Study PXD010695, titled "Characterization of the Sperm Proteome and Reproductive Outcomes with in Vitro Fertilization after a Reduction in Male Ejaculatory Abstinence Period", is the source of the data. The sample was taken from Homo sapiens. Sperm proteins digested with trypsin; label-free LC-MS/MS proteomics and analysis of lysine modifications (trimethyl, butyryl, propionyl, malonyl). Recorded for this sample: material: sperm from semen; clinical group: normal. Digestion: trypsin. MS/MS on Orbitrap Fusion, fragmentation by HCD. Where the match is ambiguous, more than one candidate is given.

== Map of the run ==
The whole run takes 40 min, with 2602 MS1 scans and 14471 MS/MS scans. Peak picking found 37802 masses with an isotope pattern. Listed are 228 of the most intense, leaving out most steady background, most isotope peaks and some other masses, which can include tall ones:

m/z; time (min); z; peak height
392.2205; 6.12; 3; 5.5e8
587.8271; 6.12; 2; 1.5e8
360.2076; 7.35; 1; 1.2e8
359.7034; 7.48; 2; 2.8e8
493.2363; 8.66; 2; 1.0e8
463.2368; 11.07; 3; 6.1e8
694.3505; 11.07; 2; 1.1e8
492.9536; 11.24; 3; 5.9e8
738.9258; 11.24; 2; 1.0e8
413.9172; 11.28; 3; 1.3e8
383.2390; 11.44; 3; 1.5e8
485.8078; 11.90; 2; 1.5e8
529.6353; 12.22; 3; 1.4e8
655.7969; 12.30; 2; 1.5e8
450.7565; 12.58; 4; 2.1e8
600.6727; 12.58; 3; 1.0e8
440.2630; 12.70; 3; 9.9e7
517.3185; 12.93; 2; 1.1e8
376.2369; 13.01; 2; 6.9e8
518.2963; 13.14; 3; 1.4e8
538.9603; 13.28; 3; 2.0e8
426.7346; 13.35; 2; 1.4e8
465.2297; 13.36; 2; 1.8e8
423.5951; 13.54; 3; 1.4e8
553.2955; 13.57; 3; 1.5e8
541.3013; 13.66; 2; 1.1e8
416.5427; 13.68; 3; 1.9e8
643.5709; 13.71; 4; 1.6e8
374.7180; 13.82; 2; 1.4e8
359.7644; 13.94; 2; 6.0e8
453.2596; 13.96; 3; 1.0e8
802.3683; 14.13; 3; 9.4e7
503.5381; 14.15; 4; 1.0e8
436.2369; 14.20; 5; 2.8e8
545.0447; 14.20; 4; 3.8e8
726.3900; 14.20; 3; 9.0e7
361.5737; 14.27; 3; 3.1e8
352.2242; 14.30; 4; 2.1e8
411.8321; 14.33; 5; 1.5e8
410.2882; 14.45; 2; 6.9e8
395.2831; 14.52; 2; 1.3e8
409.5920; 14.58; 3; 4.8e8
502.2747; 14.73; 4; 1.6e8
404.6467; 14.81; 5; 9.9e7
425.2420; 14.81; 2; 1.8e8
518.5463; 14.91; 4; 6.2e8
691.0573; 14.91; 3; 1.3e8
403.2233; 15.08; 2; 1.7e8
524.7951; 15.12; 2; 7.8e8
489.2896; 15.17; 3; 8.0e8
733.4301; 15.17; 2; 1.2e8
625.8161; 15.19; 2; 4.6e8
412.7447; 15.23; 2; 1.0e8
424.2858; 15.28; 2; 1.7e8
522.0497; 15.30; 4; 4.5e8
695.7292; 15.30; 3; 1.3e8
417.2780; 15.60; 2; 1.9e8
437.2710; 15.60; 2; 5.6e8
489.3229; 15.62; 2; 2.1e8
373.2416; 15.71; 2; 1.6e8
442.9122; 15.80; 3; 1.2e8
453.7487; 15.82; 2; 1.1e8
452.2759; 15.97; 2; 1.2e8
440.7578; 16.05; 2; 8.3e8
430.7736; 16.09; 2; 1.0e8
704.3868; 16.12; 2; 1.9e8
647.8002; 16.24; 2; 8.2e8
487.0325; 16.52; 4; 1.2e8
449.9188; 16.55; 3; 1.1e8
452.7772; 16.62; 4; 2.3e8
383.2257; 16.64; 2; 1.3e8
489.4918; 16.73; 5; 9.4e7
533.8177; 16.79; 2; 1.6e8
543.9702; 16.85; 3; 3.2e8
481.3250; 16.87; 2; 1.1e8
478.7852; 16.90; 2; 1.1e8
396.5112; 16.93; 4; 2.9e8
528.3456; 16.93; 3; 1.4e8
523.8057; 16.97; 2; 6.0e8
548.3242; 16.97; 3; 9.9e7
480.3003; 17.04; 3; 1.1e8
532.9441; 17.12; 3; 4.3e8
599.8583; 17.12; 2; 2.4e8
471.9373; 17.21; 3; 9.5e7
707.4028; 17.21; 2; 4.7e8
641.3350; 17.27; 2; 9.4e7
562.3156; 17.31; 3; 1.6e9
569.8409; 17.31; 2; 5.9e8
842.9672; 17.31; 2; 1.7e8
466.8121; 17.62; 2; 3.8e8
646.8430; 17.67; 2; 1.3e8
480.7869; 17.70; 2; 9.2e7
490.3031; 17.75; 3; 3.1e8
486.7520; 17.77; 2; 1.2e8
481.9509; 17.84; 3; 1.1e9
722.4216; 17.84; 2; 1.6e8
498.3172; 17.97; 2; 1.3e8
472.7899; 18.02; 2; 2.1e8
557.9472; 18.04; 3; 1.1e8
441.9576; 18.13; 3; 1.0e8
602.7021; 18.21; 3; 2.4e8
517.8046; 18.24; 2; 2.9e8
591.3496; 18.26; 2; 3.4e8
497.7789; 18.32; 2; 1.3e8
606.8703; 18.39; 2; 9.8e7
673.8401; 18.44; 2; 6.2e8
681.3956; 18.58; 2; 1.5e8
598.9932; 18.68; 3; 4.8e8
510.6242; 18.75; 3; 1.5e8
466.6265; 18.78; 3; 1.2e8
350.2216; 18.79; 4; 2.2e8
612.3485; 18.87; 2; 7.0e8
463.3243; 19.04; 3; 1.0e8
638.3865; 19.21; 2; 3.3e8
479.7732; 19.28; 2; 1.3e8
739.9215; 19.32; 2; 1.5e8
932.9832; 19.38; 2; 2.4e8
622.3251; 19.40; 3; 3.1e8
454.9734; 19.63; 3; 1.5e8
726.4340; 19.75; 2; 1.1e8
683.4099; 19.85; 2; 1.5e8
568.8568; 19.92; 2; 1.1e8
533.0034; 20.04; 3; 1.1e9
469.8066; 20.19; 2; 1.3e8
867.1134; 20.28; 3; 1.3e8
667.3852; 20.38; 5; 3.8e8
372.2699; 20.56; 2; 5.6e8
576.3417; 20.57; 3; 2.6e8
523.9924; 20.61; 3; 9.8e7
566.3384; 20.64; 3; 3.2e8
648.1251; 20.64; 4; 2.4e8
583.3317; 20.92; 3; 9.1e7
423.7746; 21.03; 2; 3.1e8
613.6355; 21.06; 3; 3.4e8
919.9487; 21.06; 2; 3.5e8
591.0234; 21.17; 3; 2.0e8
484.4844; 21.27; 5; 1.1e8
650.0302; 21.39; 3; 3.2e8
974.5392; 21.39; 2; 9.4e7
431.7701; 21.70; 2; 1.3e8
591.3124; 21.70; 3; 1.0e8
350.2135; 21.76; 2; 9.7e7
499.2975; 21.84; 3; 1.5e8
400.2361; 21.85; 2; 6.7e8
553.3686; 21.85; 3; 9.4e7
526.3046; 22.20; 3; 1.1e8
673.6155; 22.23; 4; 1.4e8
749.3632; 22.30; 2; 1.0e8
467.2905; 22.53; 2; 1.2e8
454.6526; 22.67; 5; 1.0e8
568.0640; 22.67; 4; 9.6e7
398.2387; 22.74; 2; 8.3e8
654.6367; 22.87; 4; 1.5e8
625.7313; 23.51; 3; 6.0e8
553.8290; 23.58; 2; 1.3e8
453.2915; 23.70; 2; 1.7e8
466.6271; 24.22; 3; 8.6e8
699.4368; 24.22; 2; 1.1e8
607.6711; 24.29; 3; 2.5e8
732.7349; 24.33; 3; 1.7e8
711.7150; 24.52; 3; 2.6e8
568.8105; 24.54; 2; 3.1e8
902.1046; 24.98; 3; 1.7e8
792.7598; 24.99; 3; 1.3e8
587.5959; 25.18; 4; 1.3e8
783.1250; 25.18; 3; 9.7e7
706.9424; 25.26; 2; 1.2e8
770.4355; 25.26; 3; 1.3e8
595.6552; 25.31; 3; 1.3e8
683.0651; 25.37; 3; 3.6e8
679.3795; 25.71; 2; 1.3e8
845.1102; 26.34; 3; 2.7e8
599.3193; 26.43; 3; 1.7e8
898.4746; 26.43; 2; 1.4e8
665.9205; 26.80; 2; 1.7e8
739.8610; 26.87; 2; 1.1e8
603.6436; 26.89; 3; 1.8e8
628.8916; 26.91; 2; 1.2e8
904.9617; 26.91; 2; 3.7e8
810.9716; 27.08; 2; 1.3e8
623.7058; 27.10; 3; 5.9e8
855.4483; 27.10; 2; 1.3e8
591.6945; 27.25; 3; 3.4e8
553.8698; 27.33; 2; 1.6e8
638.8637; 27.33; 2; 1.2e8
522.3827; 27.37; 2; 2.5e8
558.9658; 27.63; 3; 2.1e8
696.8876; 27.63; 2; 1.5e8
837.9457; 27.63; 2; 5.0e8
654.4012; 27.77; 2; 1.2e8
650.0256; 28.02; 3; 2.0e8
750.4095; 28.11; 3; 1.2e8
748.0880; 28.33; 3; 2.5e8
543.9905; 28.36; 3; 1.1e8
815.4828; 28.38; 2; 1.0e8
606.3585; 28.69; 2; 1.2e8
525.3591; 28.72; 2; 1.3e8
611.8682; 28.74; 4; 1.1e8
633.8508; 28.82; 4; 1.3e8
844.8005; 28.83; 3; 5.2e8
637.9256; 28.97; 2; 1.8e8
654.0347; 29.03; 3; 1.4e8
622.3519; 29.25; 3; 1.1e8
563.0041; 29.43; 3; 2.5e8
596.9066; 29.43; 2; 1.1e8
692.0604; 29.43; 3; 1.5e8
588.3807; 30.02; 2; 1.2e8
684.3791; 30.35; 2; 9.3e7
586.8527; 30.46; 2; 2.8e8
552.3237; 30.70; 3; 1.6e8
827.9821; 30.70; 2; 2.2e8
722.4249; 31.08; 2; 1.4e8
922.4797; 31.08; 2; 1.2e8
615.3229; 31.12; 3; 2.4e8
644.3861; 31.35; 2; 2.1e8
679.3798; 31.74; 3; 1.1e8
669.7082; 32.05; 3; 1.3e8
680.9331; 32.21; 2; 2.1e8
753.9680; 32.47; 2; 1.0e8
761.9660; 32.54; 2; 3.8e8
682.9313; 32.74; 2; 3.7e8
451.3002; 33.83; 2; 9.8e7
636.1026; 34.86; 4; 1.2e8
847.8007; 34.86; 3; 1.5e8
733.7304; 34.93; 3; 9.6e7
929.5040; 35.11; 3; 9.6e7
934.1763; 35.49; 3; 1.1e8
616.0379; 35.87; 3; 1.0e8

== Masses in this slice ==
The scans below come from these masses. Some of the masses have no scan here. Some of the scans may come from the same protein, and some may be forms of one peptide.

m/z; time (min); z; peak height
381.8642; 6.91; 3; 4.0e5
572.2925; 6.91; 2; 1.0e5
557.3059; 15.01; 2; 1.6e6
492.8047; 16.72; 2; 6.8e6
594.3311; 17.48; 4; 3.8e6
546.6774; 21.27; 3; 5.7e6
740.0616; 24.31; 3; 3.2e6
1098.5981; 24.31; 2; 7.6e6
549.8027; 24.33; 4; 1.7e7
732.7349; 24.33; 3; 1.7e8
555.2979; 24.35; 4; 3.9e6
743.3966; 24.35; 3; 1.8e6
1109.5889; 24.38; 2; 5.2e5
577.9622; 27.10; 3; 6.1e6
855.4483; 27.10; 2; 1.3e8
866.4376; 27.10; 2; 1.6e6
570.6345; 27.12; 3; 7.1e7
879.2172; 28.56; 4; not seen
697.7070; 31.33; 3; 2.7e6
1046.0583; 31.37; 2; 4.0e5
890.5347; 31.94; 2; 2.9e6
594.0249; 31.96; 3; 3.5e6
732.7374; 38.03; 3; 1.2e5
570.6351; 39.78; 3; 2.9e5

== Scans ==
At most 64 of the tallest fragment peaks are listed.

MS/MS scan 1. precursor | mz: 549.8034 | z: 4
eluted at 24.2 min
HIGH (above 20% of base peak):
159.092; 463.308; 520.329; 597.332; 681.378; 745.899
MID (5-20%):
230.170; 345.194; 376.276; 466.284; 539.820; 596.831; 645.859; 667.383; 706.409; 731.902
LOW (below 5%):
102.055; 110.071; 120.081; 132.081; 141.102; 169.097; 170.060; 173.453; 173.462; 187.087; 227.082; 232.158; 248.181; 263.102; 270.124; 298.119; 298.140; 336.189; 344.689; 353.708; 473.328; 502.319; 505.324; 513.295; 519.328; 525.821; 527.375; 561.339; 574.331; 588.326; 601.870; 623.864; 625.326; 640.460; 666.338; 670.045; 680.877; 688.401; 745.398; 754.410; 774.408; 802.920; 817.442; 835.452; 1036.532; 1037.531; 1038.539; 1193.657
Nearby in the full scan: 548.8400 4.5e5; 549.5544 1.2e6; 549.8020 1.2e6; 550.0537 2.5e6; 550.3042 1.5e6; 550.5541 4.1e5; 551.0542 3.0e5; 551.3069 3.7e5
Peptide call: [TMT6plex]-EK[TMT6plex]TNFDPAEWGSK[TMT6plex]
P(correct): 0.99
From: Sperm surface protein Sp17 (SPA17, Q15506)
Peak identities: 102.055 -> imm. E; 120.081 -> imm. F; 141.102 -> int. PA-CO; 159.092 -> imm. W; 169.097 -> int. PA; 230.170 -> whole tag; 232.158 -> y2++; 263.102 -> int. FD; 298.140 -> int. PAE; 345.194 -> y4-NH3++; 353.708 -> y4++; 376.276 -> y1; 463.308 -> y2; 466.284 -> b4++; 502.319 -> y3-H2O; 520.329 -> y3; 539.820 -> b5++; 588.326 -> b6-H2O++; 597.332 -> b6++; 645.859 -> b7++; 681.378 -> b8++; 688.401 -> y4-H2O; 706.409 -> y4; 745.899 -> b9++; 817.442 -> y5-H2O; 835.452 -> y5; 1193.657 -> b6

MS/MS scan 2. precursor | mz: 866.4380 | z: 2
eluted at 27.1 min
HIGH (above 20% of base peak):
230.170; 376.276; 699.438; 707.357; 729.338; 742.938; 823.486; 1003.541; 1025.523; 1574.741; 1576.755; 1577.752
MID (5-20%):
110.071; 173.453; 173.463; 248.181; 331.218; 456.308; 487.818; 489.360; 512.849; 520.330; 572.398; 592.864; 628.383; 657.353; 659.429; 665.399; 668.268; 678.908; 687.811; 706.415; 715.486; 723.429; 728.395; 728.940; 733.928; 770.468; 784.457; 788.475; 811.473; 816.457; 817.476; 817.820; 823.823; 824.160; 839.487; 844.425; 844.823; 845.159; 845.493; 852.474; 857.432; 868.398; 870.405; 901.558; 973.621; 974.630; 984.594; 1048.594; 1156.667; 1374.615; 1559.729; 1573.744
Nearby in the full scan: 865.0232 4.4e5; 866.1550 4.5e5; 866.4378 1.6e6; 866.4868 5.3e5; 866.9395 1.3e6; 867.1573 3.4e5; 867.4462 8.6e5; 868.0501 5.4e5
Relative to scan 1, this peptide measures about 464.32 Da lighter. Recurring here: that scan's y1, y3 and y4.
Peptide call: [TMT6plex]-TNFDPAEWGSK[TMT6plex] with a sodium ion in place of a proton (+21.982 Da) (unlocalised)
P(correct): 0.90
From: Sperm surface protein Sp17 (SPA17, Q15506)
Peak identities: 230.170 -> whole tag; 331.218 -> b1; 376.276 -> y1; 520.330 -> y3; 706.415 -> y4; 707.357 -> b4; 857.432 -> y5; 1025.523 -> y7

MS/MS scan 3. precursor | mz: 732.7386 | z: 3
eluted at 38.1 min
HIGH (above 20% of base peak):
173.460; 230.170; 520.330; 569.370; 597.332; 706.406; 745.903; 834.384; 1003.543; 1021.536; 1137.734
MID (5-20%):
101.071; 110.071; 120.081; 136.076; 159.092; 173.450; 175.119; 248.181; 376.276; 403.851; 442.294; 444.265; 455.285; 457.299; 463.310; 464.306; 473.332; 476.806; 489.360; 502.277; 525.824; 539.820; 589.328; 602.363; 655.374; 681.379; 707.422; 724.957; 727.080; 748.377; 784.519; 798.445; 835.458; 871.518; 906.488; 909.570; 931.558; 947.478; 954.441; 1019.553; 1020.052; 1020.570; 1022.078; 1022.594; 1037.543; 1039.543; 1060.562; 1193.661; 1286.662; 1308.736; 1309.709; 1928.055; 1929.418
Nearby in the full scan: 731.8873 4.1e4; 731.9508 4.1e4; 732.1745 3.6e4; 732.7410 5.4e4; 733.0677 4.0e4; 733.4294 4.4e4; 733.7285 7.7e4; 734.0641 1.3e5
Same neutral mass as scan 1, in a different charge state, but 14 min later. The peaks in common include scan 1's b6++, b8++, b9++, y1, y2, y3, y4 and y5.
Peptide call: [TMT6plex]-EK[TMT6plex]TNFDPAEWGSK[TMT6plex]
P(correct): 0.90
From: Sperm surface protein Sp17 (SPA17, Q15506)
Peak identities: 120.081 -> imm. F; 159.092 -> imm. W; 230.170 -> whole tag; 376.276 -> y1; 463.310 -> y2; 502.277 -> y7++; 520.330 -> y3; 539.820 -> b5++; 597.332 -> b6++; 681.379 -> b8++; 706.406 -> y4; 745.903 -> b9++; 835.458 -> y5; 906.488 -> y6; 931.558 -> b4; 1003.543 -> y7; 1193.661 -> b6

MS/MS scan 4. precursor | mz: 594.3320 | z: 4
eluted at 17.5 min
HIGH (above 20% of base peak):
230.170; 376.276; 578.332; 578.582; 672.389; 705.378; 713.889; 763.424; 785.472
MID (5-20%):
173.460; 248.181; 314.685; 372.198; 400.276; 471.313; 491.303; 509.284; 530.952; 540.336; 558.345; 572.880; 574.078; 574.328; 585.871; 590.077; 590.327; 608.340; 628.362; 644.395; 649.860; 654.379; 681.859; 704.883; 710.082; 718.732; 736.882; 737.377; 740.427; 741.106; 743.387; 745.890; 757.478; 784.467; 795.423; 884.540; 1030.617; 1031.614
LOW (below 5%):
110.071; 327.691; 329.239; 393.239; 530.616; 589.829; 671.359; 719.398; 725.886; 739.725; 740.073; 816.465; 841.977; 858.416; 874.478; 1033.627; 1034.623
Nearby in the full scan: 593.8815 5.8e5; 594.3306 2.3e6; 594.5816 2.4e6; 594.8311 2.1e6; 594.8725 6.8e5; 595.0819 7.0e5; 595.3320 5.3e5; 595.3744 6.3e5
Peptide call: [TMT6plex]-VAASNIVQM[Oxidation]K[TMT6plex]DDHDK[TMT6plex]
P(correct): 0.99
From: Proteasome subunit beta type-2 (PSMB2, P49721)
Peak identities: 110.071 -> imm. H; 230.170 -> whole tag; 314.685 -> y3++; 329.239 -> b1; 372.198 -> y4++; 376.276 -> y1; 400.276 -> b2; 471.313 -> b3; 491.303 -> y2; 530.616 -> y9+++; 530.952 -> y9+++ isotope; 540.336 -> b4-H2O; 558.345 -> b4; 578.332 -> precursor-CH4SO++++; 578.582 -> precursor-CH4SO++++ isotope; 589.829 -> precursor-H2O++++; 590.077 -> precursor-NH3++++; 590.327 -> precursor-NH3++++ isotope; 608.340 -> y6++; 628.362 -> y3; 644.395 -> a5; 649.860 -> y7-CH4SO++; 654.379 -> b5-H2O; 672.389 -> b5; 681.859 -> y7++; 713.889 -> y8-CH4SO++; 736.882 -> y8-H2O++; 737.377 -> y8-NH3++; 743.387 -> y4; 745.890 -> y8++; 757.478 -> a6; 763.424 -> y9-CH4SO++; 785.472 -> b6; 795.423 -> y9++; 816.465 -> b11++; 858.416 -> y5; 884.540 -> b7

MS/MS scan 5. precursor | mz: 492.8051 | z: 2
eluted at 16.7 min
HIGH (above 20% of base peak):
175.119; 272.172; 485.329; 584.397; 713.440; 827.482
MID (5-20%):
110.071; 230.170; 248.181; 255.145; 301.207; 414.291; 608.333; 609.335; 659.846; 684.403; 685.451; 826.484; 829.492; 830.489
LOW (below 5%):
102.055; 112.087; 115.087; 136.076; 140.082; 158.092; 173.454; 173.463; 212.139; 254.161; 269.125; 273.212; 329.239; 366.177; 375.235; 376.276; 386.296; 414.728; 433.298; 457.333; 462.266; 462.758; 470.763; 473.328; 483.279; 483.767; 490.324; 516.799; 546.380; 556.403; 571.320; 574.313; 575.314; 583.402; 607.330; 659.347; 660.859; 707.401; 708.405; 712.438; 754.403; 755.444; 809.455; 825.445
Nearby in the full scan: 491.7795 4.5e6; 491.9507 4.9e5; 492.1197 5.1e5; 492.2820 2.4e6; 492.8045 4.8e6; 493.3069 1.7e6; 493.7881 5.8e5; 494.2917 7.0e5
Peptide call: [TMT6plex]-ALAVEPR
P(correct): 0.98
From: Maestro heat-like repeat-containing protein family member 1 (MROH1, Q8NDA8)
Peak identities: 102.055 -> imm. E; 112.087 -> imm. R-NH3; 158.092 -> y1-NH3; 175.119 -> y1; 230.170 -> whole tag; 254.161 -> y2-H2O; 255.145 -> y2-NH3; 272.172 -> y2; 273.212 -> a1; 301.207 -> b1; 386.296 -> a2; 414.291 -> b2; 457.333 -> a3; 485.329 -> b3; 556.403 -> a4; 571.320 -> y5; 584.397 -> b4; 684.403 -> y6; 713.440 -> b5

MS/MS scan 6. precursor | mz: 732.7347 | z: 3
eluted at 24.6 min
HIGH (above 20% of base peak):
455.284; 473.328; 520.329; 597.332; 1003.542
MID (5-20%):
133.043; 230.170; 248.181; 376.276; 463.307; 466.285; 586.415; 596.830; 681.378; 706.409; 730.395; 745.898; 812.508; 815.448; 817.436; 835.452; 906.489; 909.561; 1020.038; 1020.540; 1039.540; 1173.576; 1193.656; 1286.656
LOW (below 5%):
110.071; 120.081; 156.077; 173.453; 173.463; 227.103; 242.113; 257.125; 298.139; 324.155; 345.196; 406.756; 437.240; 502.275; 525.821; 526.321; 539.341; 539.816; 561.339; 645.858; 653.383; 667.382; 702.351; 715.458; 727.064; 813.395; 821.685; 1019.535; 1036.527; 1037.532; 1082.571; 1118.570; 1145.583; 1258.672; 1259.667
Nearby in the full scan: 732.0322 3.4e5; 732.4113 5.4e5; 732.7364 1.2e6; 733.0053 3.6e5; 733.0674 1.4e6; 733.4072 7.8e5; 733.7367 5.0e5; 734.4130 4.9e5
Same neutral mass as scan 1, at another charge and at about the same time. Shared peaks include that scan's b7++, b8++, b9++, y1, y2, y3, y4 and y5.
Peptide call: [TMT6plex]-EK[TMT6plex]TNFDPAEWGSK[TMT6plex]
P(correct): 0.99
From: Sperm surface protein Sp17 (SPA17, Q15506)
Peak identities: 120.081 -> imm. F; 230.170 -> whole tag; 298.139 -> int. PAE; 345.196 -> y4-NH3++; 376.276 -> y1; 463.307 -> y2; 466.285 -> b4++; 502.275 -> y7++; 520.329 -> y3; 539.816 -> b5++; 597.332 -> b6++; 645.858 -> b7++; 681.378 -> b8++; 706.409 -> y4; 727.064 -> precursor-NH3+++; 745.898 -> b9++; 817.436 -> y5-H2O; 835.452 -> y5; 906.489 -> y6; 1003.542 -> y7; 1118.570 -> y8; 1193.656 -> b6

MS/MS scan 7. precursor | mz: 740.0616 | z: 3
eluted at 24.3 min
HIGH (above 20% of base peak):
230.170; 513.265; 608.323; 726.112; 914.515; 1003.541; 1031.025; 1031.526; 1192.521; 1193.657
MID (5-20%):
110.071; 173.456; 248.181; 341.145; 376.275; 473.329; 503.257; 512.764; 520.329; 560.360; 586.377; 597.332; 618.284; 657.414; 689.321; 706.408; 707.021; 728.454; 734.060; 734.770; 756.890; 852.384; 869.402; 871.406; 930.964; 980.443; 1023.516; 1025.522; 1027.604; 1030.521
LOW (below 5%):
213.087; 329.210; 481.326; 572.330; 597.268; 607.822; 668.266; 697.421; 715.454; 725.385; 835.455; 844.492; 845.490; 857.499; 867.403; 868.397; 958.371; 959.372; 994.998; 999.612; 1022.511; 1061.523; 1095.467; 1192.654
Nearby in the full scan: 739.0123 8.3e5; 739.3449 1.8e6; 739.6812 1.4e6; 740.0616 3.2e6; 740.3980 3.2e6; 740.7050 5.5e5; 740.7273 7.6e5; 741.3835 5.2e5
Peptide call: unidentified

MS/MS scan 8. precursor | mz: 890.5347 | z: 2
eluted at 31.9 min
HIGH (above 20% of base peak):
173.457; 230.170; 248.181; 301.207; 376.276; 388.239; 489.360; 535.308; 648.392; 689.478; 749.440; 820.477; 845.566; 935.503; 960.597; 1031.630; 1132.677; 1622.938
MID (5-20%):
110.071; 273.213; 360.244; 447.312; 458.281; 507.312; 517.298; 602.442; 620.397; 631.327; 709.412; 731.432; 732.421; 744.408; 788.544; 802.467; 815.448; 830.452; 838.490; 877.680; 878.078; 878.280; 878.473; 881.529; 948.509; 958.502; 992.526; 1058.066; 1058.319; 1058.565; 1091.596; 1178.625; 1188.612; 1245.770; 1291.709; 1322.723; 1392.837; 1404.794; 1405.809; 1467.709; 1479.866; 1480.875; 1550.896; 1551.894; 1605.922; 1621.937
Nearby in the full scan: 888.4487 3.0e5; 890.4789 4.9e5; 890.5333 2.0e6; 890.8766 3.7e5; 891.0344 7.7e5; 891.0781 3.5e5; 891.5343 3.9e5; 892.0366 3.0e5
Peptide call: [TMT6plex]-ASFITAN[Deamidated]GVSLLK[TMT6plex]
P(correct): 0.99
From: Protein unc-45 homolog A (UNC45A, Q9H3U1)
Peak identities: 230.170 -> whole tag; 273.213 -> a1; 301.207 -> b1; 360.244 -> a2; 376.276 -> y1; 388.239 -> b2; 489.360 -> y2; 507.312 -> a3; 517.298 -> b3-H2O; 535.308 -> b3; 602.442 -> y3; 620.397 -> a4; 648.392 -> b4; 689.478 -> y4; 731.432 -> b5-H2O; 749.440 -> b5; 788.544 -> y5; 802.467 -> b6-H2O; 820.477 -> b6; 845.566 -> y6; 881.529 -> precursor-H2O++; 935.503 -> b7; 960.597 -> y7; 992.526 -> b8; 1031.630 -> y8; 1091.596 -> b9; 1132.677 -> y9; 1178.625 -> b10; 1245.770 -> y10; 1291.709 -> b11; 1392.837 -> y11; 1404.794 -> b12; 1405.809 -> b12 isotope; 1479.866 -> y12; 1480.875 -> y12 isotope

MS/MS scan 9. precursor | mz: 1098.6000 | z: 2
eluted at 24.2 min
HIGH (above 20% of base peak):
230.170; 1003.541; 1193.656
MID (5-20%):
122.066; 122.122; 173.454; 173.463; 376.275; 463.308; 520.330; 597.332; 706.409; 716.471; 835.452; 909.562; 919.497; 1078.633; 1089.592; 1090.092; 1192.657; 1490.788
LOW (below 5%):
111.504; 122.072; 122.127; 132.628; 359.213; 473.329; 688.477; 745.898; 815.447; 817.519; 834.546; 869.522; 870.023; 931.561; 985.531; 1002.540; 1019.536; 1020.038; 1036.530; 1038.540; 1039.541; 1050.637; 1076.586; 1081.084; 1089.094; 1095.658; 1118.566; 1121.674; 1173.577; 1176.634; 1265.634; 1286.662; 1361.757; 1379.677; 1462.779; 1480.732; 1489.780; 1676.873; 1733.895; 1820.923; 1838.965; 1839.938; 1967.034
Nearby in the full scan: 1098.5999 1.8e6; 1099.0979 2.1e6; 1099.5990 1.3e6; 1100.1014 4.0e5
The same neutral mass as scan 1, in a different charge state and at about the same time. Shared peaks include scan 1's b6, b6++, b9++, y1, y2, y3, y4 and y5.
Peptide call: [TMT6plex]-EK[TMT6plex]TNFDPAEWGSK[TMT6plex]
P(correct): 0.99
From: Sperm surface protein Sp17 (SPA17, Q15506)
Peak identities: 230.170 -> whole tag; 359.213 -> b1; 376.275 -> y1; 463.308 -> y2; 520.330 -> y3; 597.332 -> b6++; 688.477 -> a2; 706.409 -> y4; 716.471 -> b2; 745.898 -> b9++; 817.519 -> b3; 835.452 -> y5; 919.497 -> y12++; 931.561 -> b4; 985.531 -> y7-H2O; 1003.541 -> y7; 1050.637 -> a5; 1078.633 -> b5; 1089.592 -> precursor-H2O++; 1090.092 -> precursor-NH3++; 1118.566 -> y8; 1176.634 -> b6-NH3; 1193.656 -> b6; 1265.634 -> y9; 1361.757 -> b8; 1379.677 -> y10; 1480.732 -> y11; 1490.788 -> b9; 1676.873 -> b10; 1733.895 -> b11; 1820.923 -> b12

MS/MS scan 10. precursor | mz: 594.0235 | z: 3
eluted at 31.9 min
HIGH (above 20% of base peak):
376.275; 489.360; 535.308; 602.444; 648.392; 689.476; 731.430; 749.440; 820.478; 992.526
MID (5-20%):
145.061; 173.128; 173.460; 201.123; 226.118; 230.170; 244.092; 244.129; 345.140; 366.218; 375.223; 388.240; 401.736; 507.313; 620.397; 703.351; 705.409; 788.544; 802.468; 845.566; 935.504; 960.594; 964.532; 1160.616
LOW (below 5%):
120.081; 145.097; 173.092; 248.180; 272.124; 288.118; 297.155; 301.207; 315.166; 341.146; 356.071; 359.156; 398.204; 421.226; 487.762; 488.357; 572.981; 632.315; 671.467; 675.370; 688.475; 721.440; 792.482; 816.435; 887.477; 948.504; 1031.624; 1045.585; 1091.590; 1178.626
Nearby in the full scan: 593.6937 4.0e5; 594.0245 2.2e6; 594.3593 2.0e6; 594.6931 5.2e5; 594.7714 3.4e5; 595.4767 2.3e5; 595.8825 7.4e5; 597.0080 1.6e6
Same neutral mass as scan 8, in a different charge state and at about the same time. Shared peaks include that scan's y1, y2, y3, y4, y5, y6, y7 and y8.
Peptide call: [TMT6plex]-ASFITAN[Deamidated]GVSLLK[TMT6plex]
P(correct): 0.99
From: Protein unc-45 homolog A (UNC45A, Q9H3U1)
Peak identities: 120.081 -> imm. F; 145.097 -> int. TA-CO; 173.092 -> int. TA; 173.128 -> int. SL-CO; 201.123 -> int. SL; 226.118 -> int. GVS-H2O; 230.170 -> whole tag; 244.092 -> int. AN[Deamidated]G; 244.129 -> int. GVS; 272.124 -> int. N[Deamidated]GV; 288.118 -> int. TAN[Deamidated]; 301.207 -> b1; 345.140 -> int. TAN[Deamidated]G; 359.156 -> int. N[Deamidated]GVS; 376.275 -> y1; 388.240 -> b2; 489.360 -> y2; 507.313 -> a3; 535.308 -> b3; 602.444 -> y3; 620.397 -> a4; 648.392 -> b4; 671.467 -> y4-H2O; 689.476 -> y4; 721.440 -> a5; 731.430 -> b5-H2O; 749.440 -> b5; 788.544 -> y5; 792.482 -> a6; 802.468 -> b6-H2O; 820.478 -> b6; 845.566 -> y6; 935.504 -> b7; 960.594 -> y7; 964.532 -> a8; 992.526 -> b8; 1031.624 -> y8; 1091.590 -> b9; 1160.616 -> b10-H2O; 1178.626 -> b10

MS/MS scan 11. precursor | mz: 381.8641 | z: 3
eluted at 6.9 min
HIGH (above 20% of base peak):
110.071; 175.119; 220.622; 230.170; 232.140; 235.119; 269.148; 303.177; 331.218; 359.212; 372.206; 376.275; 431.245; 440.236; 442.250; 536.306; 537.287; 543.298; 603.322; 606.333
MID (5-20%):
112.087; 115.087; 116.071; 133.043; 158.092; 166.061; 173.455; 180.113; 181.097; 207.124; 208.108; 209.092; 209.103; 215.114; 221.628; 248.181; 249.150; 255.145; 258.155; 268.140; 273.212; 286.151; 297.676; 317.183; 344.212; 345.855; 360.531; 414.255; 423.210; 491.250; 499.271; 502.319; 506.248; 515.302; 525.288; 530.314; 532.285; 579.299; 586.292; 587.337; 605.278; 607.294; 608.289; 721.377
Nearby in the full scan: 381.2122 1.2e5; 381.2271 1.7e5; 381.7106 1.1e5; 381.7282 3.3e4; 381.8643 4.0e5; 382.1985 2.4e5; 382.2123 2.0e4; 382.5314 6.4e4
Peptide call: [TMT6plex]-EM[Oxidation]TPHAGR
P(correct): 0.99
From: Ciliary microtubule-associated protein 3 (CIMAP3, Q8TCI5)
Peak identities: 110.071 -> imm. H; 112.087 -> imm. R-NH3; 158.092 -> y1-NH3; 175.119 -> y1; 207.124 -> int. PH-CO; 209.103 -> int. HA; 215.114 -> y2-NH3; 220.622 -> y4++; 230.170 -> whole tag; 232.140 -> y2; 235.119 -> int. PH; 269.148 -> y5++; 286.151 -> y3-NH3; 303.177 -> y3; 331.218 -> a1; 359.212 -> b1; 360.531 -> precursor-CH4SO+++; 423.210 -> y4-NH3; 440.236 -> y4; 442.250 -> b2-CH4SO; 506.248 -> b2; 537.287 -> y5; 543.298 -> b3-CH4SO; 579.299 -> a3; 607.294 -> b3; 721.377 -> y7-CH4SO

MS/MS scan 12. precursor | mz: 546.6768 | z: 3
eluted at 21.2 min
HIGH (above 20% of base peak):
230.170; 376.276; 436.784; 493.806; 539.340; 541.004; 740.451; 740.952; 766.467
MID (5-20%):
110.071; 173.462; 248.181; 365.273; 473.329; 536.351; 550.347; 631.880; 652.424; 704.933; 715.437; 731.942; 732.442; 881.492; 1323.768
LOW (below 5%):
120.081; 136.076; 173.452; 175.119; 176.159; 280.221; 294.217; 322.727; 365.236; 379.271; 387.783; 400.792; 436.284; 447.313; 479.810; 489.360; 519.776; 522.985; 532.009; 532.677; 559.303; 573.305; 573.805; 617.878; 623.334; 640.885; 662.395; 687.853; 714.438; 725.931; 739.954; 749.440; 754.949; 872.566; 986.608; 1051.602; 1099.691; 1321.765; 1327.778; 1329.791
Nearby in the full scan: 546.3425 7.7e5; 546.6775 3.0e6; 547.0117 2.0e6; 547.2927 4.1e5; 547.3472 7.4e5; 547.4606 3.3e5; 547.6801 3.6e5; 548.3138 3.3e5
Peptide call: [TMT6plex]-K[TMT6plex]GLDNLYK[TMT6plex]
P(correct): 0.99
From: Exocyst complex component 1 (EXOC1, Q9NV70)
Peak identities: 136.076 -> imm. Y; 230.170 -> whole tag; 294.217 -> b1++; 322.727 -> b2++; 376.276 -> y1; 379.271 -> b3++; 436.784 -> b4++; 493.806 -> b5++; 539.340 -> y2; 541.004 -> precursor-NH3+++; 550.347 -> b6++; 631.880 -> b7++; 652.424 -> y3; 749.440 -> y4-NH3; 766.467 -> y4; 872.566 -> b4; 881.492 -> y5; 986.608 -> b5; 1051.602 -> y7; 1099.691 -> b6

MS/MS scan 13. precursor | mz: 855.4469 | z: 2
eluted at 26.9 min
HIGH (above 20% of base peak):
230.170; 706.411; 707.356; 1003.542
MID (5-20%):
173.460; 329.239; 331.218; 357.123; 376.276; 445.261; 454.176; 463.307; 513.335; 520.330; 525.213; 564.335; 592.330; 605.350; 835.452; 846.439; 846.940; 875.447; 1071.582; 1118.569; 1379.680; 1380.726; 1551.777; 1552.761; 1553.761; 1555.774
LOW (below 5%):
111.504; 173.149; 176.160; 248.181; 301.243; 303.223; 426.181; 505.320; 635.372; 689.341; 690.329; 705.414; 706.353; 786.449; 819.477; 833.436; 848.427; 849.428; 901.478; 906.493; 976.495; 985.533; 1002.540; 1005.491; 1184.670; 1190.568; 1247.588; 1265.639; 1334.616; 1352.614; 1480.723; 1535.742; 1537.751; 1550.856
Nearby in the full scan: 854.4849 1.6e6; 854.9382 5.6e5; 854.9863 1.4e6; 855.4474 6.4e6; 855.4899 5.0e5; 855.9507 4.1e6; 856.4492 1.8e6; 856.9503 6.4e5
Relative to scan 2, the neutral mass is about 21.98 Da lighter. Recurring here: scan 2's b1, b4, y1, y3 and y4. Shifted by that mass: that scan's y5 to 835.452, y7 to 1003.542.
Peptide call: [TMT6plex]-TNFDPAEWGSK[TMT6plex]
P(correct): 0.99
From: Sperm surface protein Sp17 (SPA17, Q15506)
Peak identities: 230.170 -> whole tag; 303.223 -> a1; 331.218 -> b1; 376.276 -> y1; 445.261 -> b2; 463.307 -> y2; 520.330 -> y3; 564.335 -> a3; 592.330 -> b3; 689.341 -> b4-H2O; 690.329 -> b4-NH3; 706.411 -> y4; 707.356 -> b4; 835.452 -> y5; 846.439 -> precursor-H2O++; 846.940 -> precursor-NH3++; 875.447 -> b6; 906.493 -> y6; 985.533 -> y7-H2O; 1003.542 -> y7; 1118.569 -> y8; 1190.568 -> b8; 1247.588 -> b9; 1265.639 -> y9; 1334.616 -> b10; 1379.680 -> y10

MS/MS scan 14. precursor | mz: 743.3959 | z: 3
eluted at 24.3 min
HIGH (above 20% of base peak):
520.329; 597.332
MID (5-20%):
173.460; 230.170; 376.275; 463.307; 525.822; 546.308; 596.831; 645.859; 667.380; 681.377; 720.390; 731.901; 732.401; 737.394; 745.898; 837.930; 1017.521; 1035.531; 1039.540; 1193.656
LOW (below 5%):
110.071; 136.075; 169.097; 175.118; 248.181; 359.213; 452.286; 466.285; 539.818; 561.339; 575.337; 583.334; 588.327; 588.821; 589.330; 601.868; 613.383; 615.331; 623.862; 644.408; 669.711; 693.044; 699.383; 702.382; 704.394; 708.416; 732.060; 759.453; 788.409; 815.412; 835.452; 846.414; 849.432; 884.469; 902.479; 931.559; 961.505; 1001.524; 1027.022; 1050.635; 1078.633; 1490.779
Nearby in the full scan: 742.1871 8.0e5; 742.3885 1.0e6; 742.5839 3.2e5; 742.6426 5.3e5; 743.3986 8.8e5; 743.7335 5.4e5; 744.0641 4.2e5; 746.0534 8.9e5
Against scan 3, this peptide measures about 31.97 Da heavier. Shared peaks include scan 3's b5++, b6, b6++, b8++, b9++, y1, y2 and y3. Moved by the same mass: scan 3's y7 to 1035.531.
Peptide call: [TMT6plex]-EK[TMT6plex]TNFDPAEW[Dioxidation]GSK[TMT6plex]
P(correct): 0.90
From: Sperm surface protein Sp17 (SPA17, Q15506)
Peak identities: 169.097 -> int. PA; 230.170 -> whole tag; 359.213 -> b1; 376.275 -> y1; 463.307 -> y2; 466.285 -> b4++; 520.329 -> y3; 539.818 -> b5++; 588.327 -> b6-H2O++; 588.821 -> b6-NH3++; 597.332 -> b6++; 645.859 -> b7++; 681.377 -> b8++; 720.390 -> y4-H2O; 737.394 -> precursor-H2O+++; 745.898 -> b9++; 846.414 -> b10-NH3++; 849.432 -> y5-H2O; 931.559 -> b4; 1017.521 -> y7-H2O; 1035.531 -> y7; 1050.635 -> a5; 1078.633 -> b5; 1193.656 -> b6; 1490.779 -> b9

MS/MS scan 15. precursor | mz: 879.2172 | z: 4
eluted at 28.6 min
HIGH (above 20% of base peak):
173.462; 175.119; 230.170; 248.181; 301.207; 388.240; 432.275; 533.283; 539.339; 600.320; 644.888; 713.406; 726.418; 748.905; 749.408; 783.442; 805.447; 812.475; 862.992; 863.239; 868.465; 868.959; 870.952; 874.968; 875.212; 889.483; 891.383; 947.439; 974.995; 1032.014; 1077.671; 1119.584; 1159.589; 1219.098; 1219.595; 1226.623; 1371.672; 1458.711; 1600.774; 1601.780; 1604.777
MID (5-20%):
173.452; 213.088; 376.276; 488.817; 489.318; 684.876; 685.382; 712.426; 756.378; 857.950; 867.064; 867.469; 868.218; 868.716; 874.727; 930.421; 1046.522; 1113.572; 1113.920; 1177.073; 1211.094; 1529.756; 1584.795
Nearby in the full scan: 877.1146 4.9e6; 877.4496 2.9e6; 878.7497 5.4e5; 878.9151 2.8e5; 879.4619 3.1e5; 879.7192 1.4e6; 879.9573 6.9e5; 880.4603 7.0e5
Peptide call: [TMT6plex]-FK[TMT6plex]ELTPNYNPDIIFK[TMT6plex]DEENTGADR
P(correct): 0.90
From: Indian hedgehog protein (IHH, Q14623) (or a close relative)
Peak identities: 175.119 -> y1; 230.170 -> whole tag; 432.275 -> b3++; 488.817 -> b4++; 489.318 -> b4++ isotope; 539.339 -> b5++; 644.888 -> b7++; 726.418 -> b8++; 749.408 -> int. FK[TMT6plex]DE; 783.442 -> b9++; 868.959 -> y13++; 874.727 -> precursor-H2O++++; 874.968 -> precursor-NH3++++; 875.212 -> precursor-NH3++++ isotope; 889.483 -> b11++; 891.383 -> y8; 974.995 -> y15++; 1032.014 -> y16++; 1077.671 -> b5; 1113.920 -> b23+++; 1219.098 -> y19++; 1219.595 -> y19++ isotope
Likely also present: [TMT6plex]-ASPDLVPMGEWTAR [z=2] - 388.240 -> b2; 533.283 -> y4; 600.320 -> b4; 713.406 -> b5; 812.475 -> b6; 947.439 -> y8; 1159.589 -> y10; 1226.623 -> b10; 1371.672 -> y12; 1458.711 -> y13; 1584.795 -> b13

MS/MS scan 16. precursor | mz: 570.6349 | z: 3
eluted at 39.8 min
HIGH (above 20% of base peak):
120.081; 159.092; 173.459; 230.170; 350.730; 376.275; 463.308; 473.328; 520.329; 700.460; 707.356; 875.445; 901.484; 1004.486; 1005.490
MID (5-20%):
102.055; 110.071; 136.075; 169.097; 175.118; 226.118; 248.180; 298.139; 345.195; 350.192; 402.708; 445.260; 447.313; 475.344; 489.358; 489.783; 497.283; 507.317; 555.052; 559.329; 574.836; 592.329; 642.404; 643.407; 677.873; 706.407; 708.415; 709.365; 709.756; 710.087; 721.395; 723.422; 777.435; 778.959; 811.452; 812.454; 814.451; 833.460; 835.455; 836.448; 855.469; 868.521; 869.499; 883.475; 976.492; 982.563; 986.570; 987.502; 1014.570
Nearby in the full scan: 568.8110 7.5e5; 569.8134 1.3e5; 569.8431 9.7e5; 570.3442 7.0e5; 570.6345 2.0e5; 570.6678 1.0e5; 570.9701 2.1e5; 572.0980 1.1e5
The same neutral mass as scan 13, at another charge, but 13 min later. The peaks in common include scan 13's b3, b4, b6, y1, y2, y3, y4 and y5.
Peptide call: [TMT6plex]-TNFDPAEWGSK[TMT6plex]
P(correct): 0.99
From: Sperm surface protein Sp17 (SPA17, Q15506)
Peak identities: 102.055 -> imm. E; 120.081 -> imm. F; 159.092 -> imm. W; 230.170 -> whole tag; 298.139 -> int. PAE; 345.195 -> y4-NH3++; 376.275 -> y1; 445.260 -> b2; 463.308 -> y2; 520.329 -> y3; 592.329 -> b3; 706.407 -> y4; 707.356 -> b4; 835.455 -> y5; 875.445 -> b6; 976.492 -> a7; 1004.486 -> b7; 1005.490 -> b7 isotope

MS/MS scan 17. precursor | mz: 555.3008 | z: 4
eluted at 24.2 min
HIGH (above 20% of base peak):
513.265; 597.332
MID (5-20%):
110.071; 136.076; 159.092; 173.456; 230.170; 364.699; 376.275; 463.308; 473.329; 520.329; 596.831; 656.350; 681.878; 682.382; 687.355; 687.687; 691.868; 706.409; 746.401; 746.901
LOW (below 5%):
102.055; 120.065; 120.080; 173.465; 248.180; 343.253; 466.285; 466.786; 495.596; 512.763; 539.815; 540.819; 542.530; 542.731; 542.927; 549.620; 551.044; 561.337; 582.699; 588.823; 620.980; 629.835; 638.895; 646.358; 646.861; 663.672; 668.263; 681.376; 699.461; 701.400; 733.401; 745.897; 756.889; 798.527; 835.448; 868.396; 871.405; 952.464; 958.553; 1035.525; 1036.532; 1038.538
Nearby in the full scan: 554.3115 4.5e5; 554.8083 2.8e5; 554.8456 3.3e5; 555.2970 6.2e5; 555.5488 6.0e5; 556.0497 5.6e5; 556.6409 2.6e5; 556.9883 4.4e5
Relative to scan 3, the neutral mass is about 21.98 Da heavier. Shared peaks include that scan's b5++, b6++, b8++, y1, y2, y3 and y4. Moved by the same mass, divided by the ion's charge: that scan's b9++ to 756.889, y7++ to 513.265.
Peptide call: [TMT6plex]-EK[TMT6plex]TNFDPAEWGSK[TMT6plex] with a sodium ion in place of a proton (+21.982 Da) (unlocalised)
P(correct): 0.90
From: Sperm surface protein Sp17 (SPA17, Q15506)
Peak identities: 102.055 -> imm. E; 120.080 -> imm. F; 159.092 -> imm. W; 230.170 -> whole tag; 376.275 -> y1; 463.308 -> y2; 466.285 -> b4++; 513.265 -> y7++; 520.329 -> y3; 539.815 -> b5++; 551.044 -> precursor-NH3++++; 588.823 -> b6-NH3++; 597.332 -> b6++; 681.376 -> b8++; 706.409 -> y4; 756.889 -> b9++

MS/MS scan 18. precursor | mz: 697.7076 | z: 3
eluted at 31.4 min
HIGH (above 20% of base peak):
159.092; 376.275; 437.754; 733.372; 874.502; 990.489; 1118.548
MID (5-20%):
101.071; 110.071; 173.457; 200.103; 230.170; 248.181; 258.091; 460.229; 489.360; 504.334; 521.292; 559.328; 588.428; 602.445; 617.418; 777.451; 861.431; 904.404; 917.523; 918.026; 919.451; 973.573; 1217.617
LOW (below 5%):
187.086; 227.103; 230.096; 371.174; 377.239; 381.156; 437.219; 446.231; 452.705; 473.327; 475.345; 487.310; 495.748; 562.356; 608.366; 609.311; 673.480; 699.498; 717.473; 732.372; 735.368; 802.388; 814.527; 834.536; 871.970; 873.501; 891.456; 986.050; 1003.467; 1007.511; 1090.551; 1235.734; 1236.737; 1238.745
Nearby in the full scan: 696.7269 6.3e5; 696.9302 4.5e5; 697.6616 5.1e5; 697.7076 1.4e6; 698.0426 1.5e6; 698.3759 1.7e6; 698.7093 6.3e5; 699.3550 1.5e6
Peptide call: [TMT6plex]-FGSPDWAQVPC[Carbamidomethyl]LQK[TMT6plex]
P(correct): 0.99
From: Ciliary microtubule-associated protein 3 (CIMAP3, Q8TCI5)
Peak identities: 101.071 -> imm. Q; 159.092 -> imm. W; 200.103 -> int. AQ; 230.096 -> int. PC[Carbamidomethyl]-CO; 230.170 -> whole tag; 258.091 -> int. PC[Carbamidomethyl]; 371.174 -> int. PC[Carbamidomethyl]L; 376.275 -> y1; 377.239 -> b1; 437.754 -> y5++; 487.310 -> y2-NH3; 504.334 -> y2; 521.292 -> b3; 617.418 -> y3; 733.372 -> b5; 777.451 -> y4; 874.502 -> y5; 891.456 -> a6; 919.451 -> b6; 973.573 -> y6; 990.489 -> b7; 1090.551 -> a8; 1118.548 -> b8; 1217.617 -> b9

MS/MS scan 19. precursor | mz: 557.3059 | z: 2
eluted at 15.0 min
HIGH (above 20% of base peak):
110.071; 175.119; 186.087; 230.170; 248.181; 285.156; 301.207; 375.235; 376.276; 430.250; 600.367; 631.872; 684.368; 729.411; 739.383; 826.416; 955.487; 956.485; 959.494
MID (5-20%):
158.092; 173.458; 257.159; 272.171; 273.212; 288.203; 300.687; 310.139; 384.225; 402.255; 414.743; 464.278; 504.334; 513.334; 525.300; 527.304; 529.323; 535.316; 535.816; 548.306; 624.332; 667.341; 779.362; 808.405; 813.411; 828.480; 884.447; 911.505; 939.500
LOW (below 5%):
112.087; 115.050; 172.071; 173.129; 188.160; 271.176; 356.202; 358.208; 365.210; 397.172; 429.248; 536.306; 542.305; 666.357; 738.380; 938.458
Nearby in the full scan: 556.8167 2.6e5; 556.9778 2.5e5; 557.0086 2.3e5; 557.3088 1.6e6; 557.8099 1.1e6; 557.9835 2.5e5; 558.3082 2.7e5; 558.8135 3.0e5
Peptide call: [TMT6plex]-AEPPDSLR
P(correct): 0.99
From: Maestro heat-like repeat-containing protein family member 1 (MROH1, Q8NDA8)
Peak identities: 112.087 -> imm. R-NH3; 158.092 -> y1-NH3; 175.119 -> y1; 230.170 -> whole tag; 271.176 -> y2-NH3; 273.212 -> a1; 285.156 -> y5-H2O++; 288.203 -> y2; 301.207 -> b1; 310.139 -> int. PPD; 358.208 -> y3-NH3; 375.235 -> y3; 397.172 -> int. PPDS; 402.255 -> a2; 430.250 -> b2; 527.304 -> b3; 548.306 -> precursor-H2O++; 666.357 -> y6-H2O; 667.341 -> y6-NH3; 684.368 -> y6; 739.383 -> b5; 808.405 -> b6-H2O; 813.411 -> y7; 826.416 -> b6; 911.505 -> a7; 939.500 -> b7

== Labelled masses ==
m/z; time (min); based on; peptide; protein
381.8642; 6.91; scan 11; [TMT6plex]-EM[Oxidation]TPHAGR; CIMAP3
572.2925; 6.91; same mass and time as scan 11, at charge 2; [TMT6plex]-EM[Oxidation]TPHAGR; CIMAP3
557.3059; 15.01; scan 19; [TMT6plex]-AEPPDSLR; MROH1
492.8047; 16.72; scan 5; [TMT6plex]-ALAVEPR; MROH1
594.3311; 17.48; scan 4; [TMT6plex]-VAASNIVQM[Oxidation]K[TMT6plex]DDHDK[TMT6plex]; PSMB2
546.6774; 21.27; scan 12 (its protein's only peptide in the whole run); [TMT6plex]-K[TMT6plex]GLDNLYK[TMT6plex]; EXOC1 (rests on one peptide)
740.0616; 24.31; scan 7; unknown; -
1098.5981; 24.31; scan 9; [TMT6plex]-EK[TMT6plex]TNFDPAEWGSK[TMT6plex]; SPA17
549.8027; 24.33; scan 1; [TMT6plex]-EK[TMT6plex]TNFDPAEWGSK[TMT6plex]; SPA17
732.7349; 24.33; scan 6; [TMT6plex]-EK[TMT6plex]TNFDPAEWGSK[TMT6plex]; SPA17
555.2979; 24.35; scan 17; [TMT6plex]-EK[TMT6plex]TNFDPAEWGSK[TMT6plex], carrying a sodium ion in place of a proton (+21.982 Da) at an undetermined site; SPA17
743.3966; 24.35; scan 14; [TMT6plex]-EK[TMT6plex]TNFDPAEW[Dioxidation]GSK[TMT6plex]; SPA17
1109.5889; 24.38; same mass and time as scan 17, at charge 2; [TMT6plex]-EK[TMT6plex]TNFDPAEWGSK[TMT6plex] with a sodium ion in place of a proton (+21.982 Da); the site is not settled; SPA17
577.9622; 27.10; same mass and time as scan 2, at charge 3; [TMT6plex]-TNFDPAEWGSK[TMT6plex], carrying a sodium ion in place of a proton (+21.982 Da) at an undetermined site; SPA17
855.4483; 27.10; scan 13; [TMT6plex]-TNFDPAEWGSK[TMT6plex]; SPA17
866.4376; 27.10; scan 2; [TMT6plex]-TNFDPAEWGSK[TMT6plex] with a sodium ion in place of a proton (+21.982 Da) (unlocalised); SPA17
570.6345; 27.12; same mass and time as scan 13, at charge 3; [TMT6plex]-TNFDPAEWGSK[TMT6plex]; SPA17
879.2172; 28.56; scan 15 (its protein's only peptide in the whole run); [TMT6plex]-FK[TMT6plex]ELTPNYNPDIIFK[TMT6plex]DEENTGADR; IHH (or a close relative) (rests on one peptide)
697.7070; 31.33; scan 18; [TMT6plex]-FGSPDWAQVPC[Carbamidomethyl]LQK[TMT6plex]; CIMAP3
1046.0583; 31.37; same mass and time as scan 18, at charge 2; [TMT6plex]-FGSPDWAQVPC[Carbamidomethyl]LQK[TMT6plex]; CIMAP3
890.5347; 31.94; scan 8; [TMT6plex]-ASFITAN[Deamidated]GVSLLK[TMT6plex]; UNC45A
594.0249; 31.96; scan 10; [TMT6plex]-ASFITAN[Deamidated]GVSLLK[TMT6plex]; UNC45A
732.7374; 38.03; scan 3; [TMT6plex]-EK[TMT6plex]TNFDPAEWGSK[TMT6plex]; SPA17
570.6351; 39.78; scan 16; [TMT6plex]-TNFDPAEWGSK[TMT6plex]; SPA17

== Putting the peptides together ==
- Scans 1, 2, 3, 6, 9, 13, 14, 16 and 17: 2 peptides of Sperm surface protein Sp17 (SPA17, Q15506). These scans cover residues 51-63 of its 151 residues.
- Scans 5 and 19: 2 peptides of Maestro heat-like repeat-containing protein family member 1 (MROH1, Q8NDA8). These scans cover residues 830-837 and 1151-1157 of its 1641 residues.
- Scans 11 and 18: 2 peptides of Ciliary microtubule-associated protein 3 (CIMAP3, Q8TCI5). These scans cover residues 87-94 and 150-163 of its 191 residues.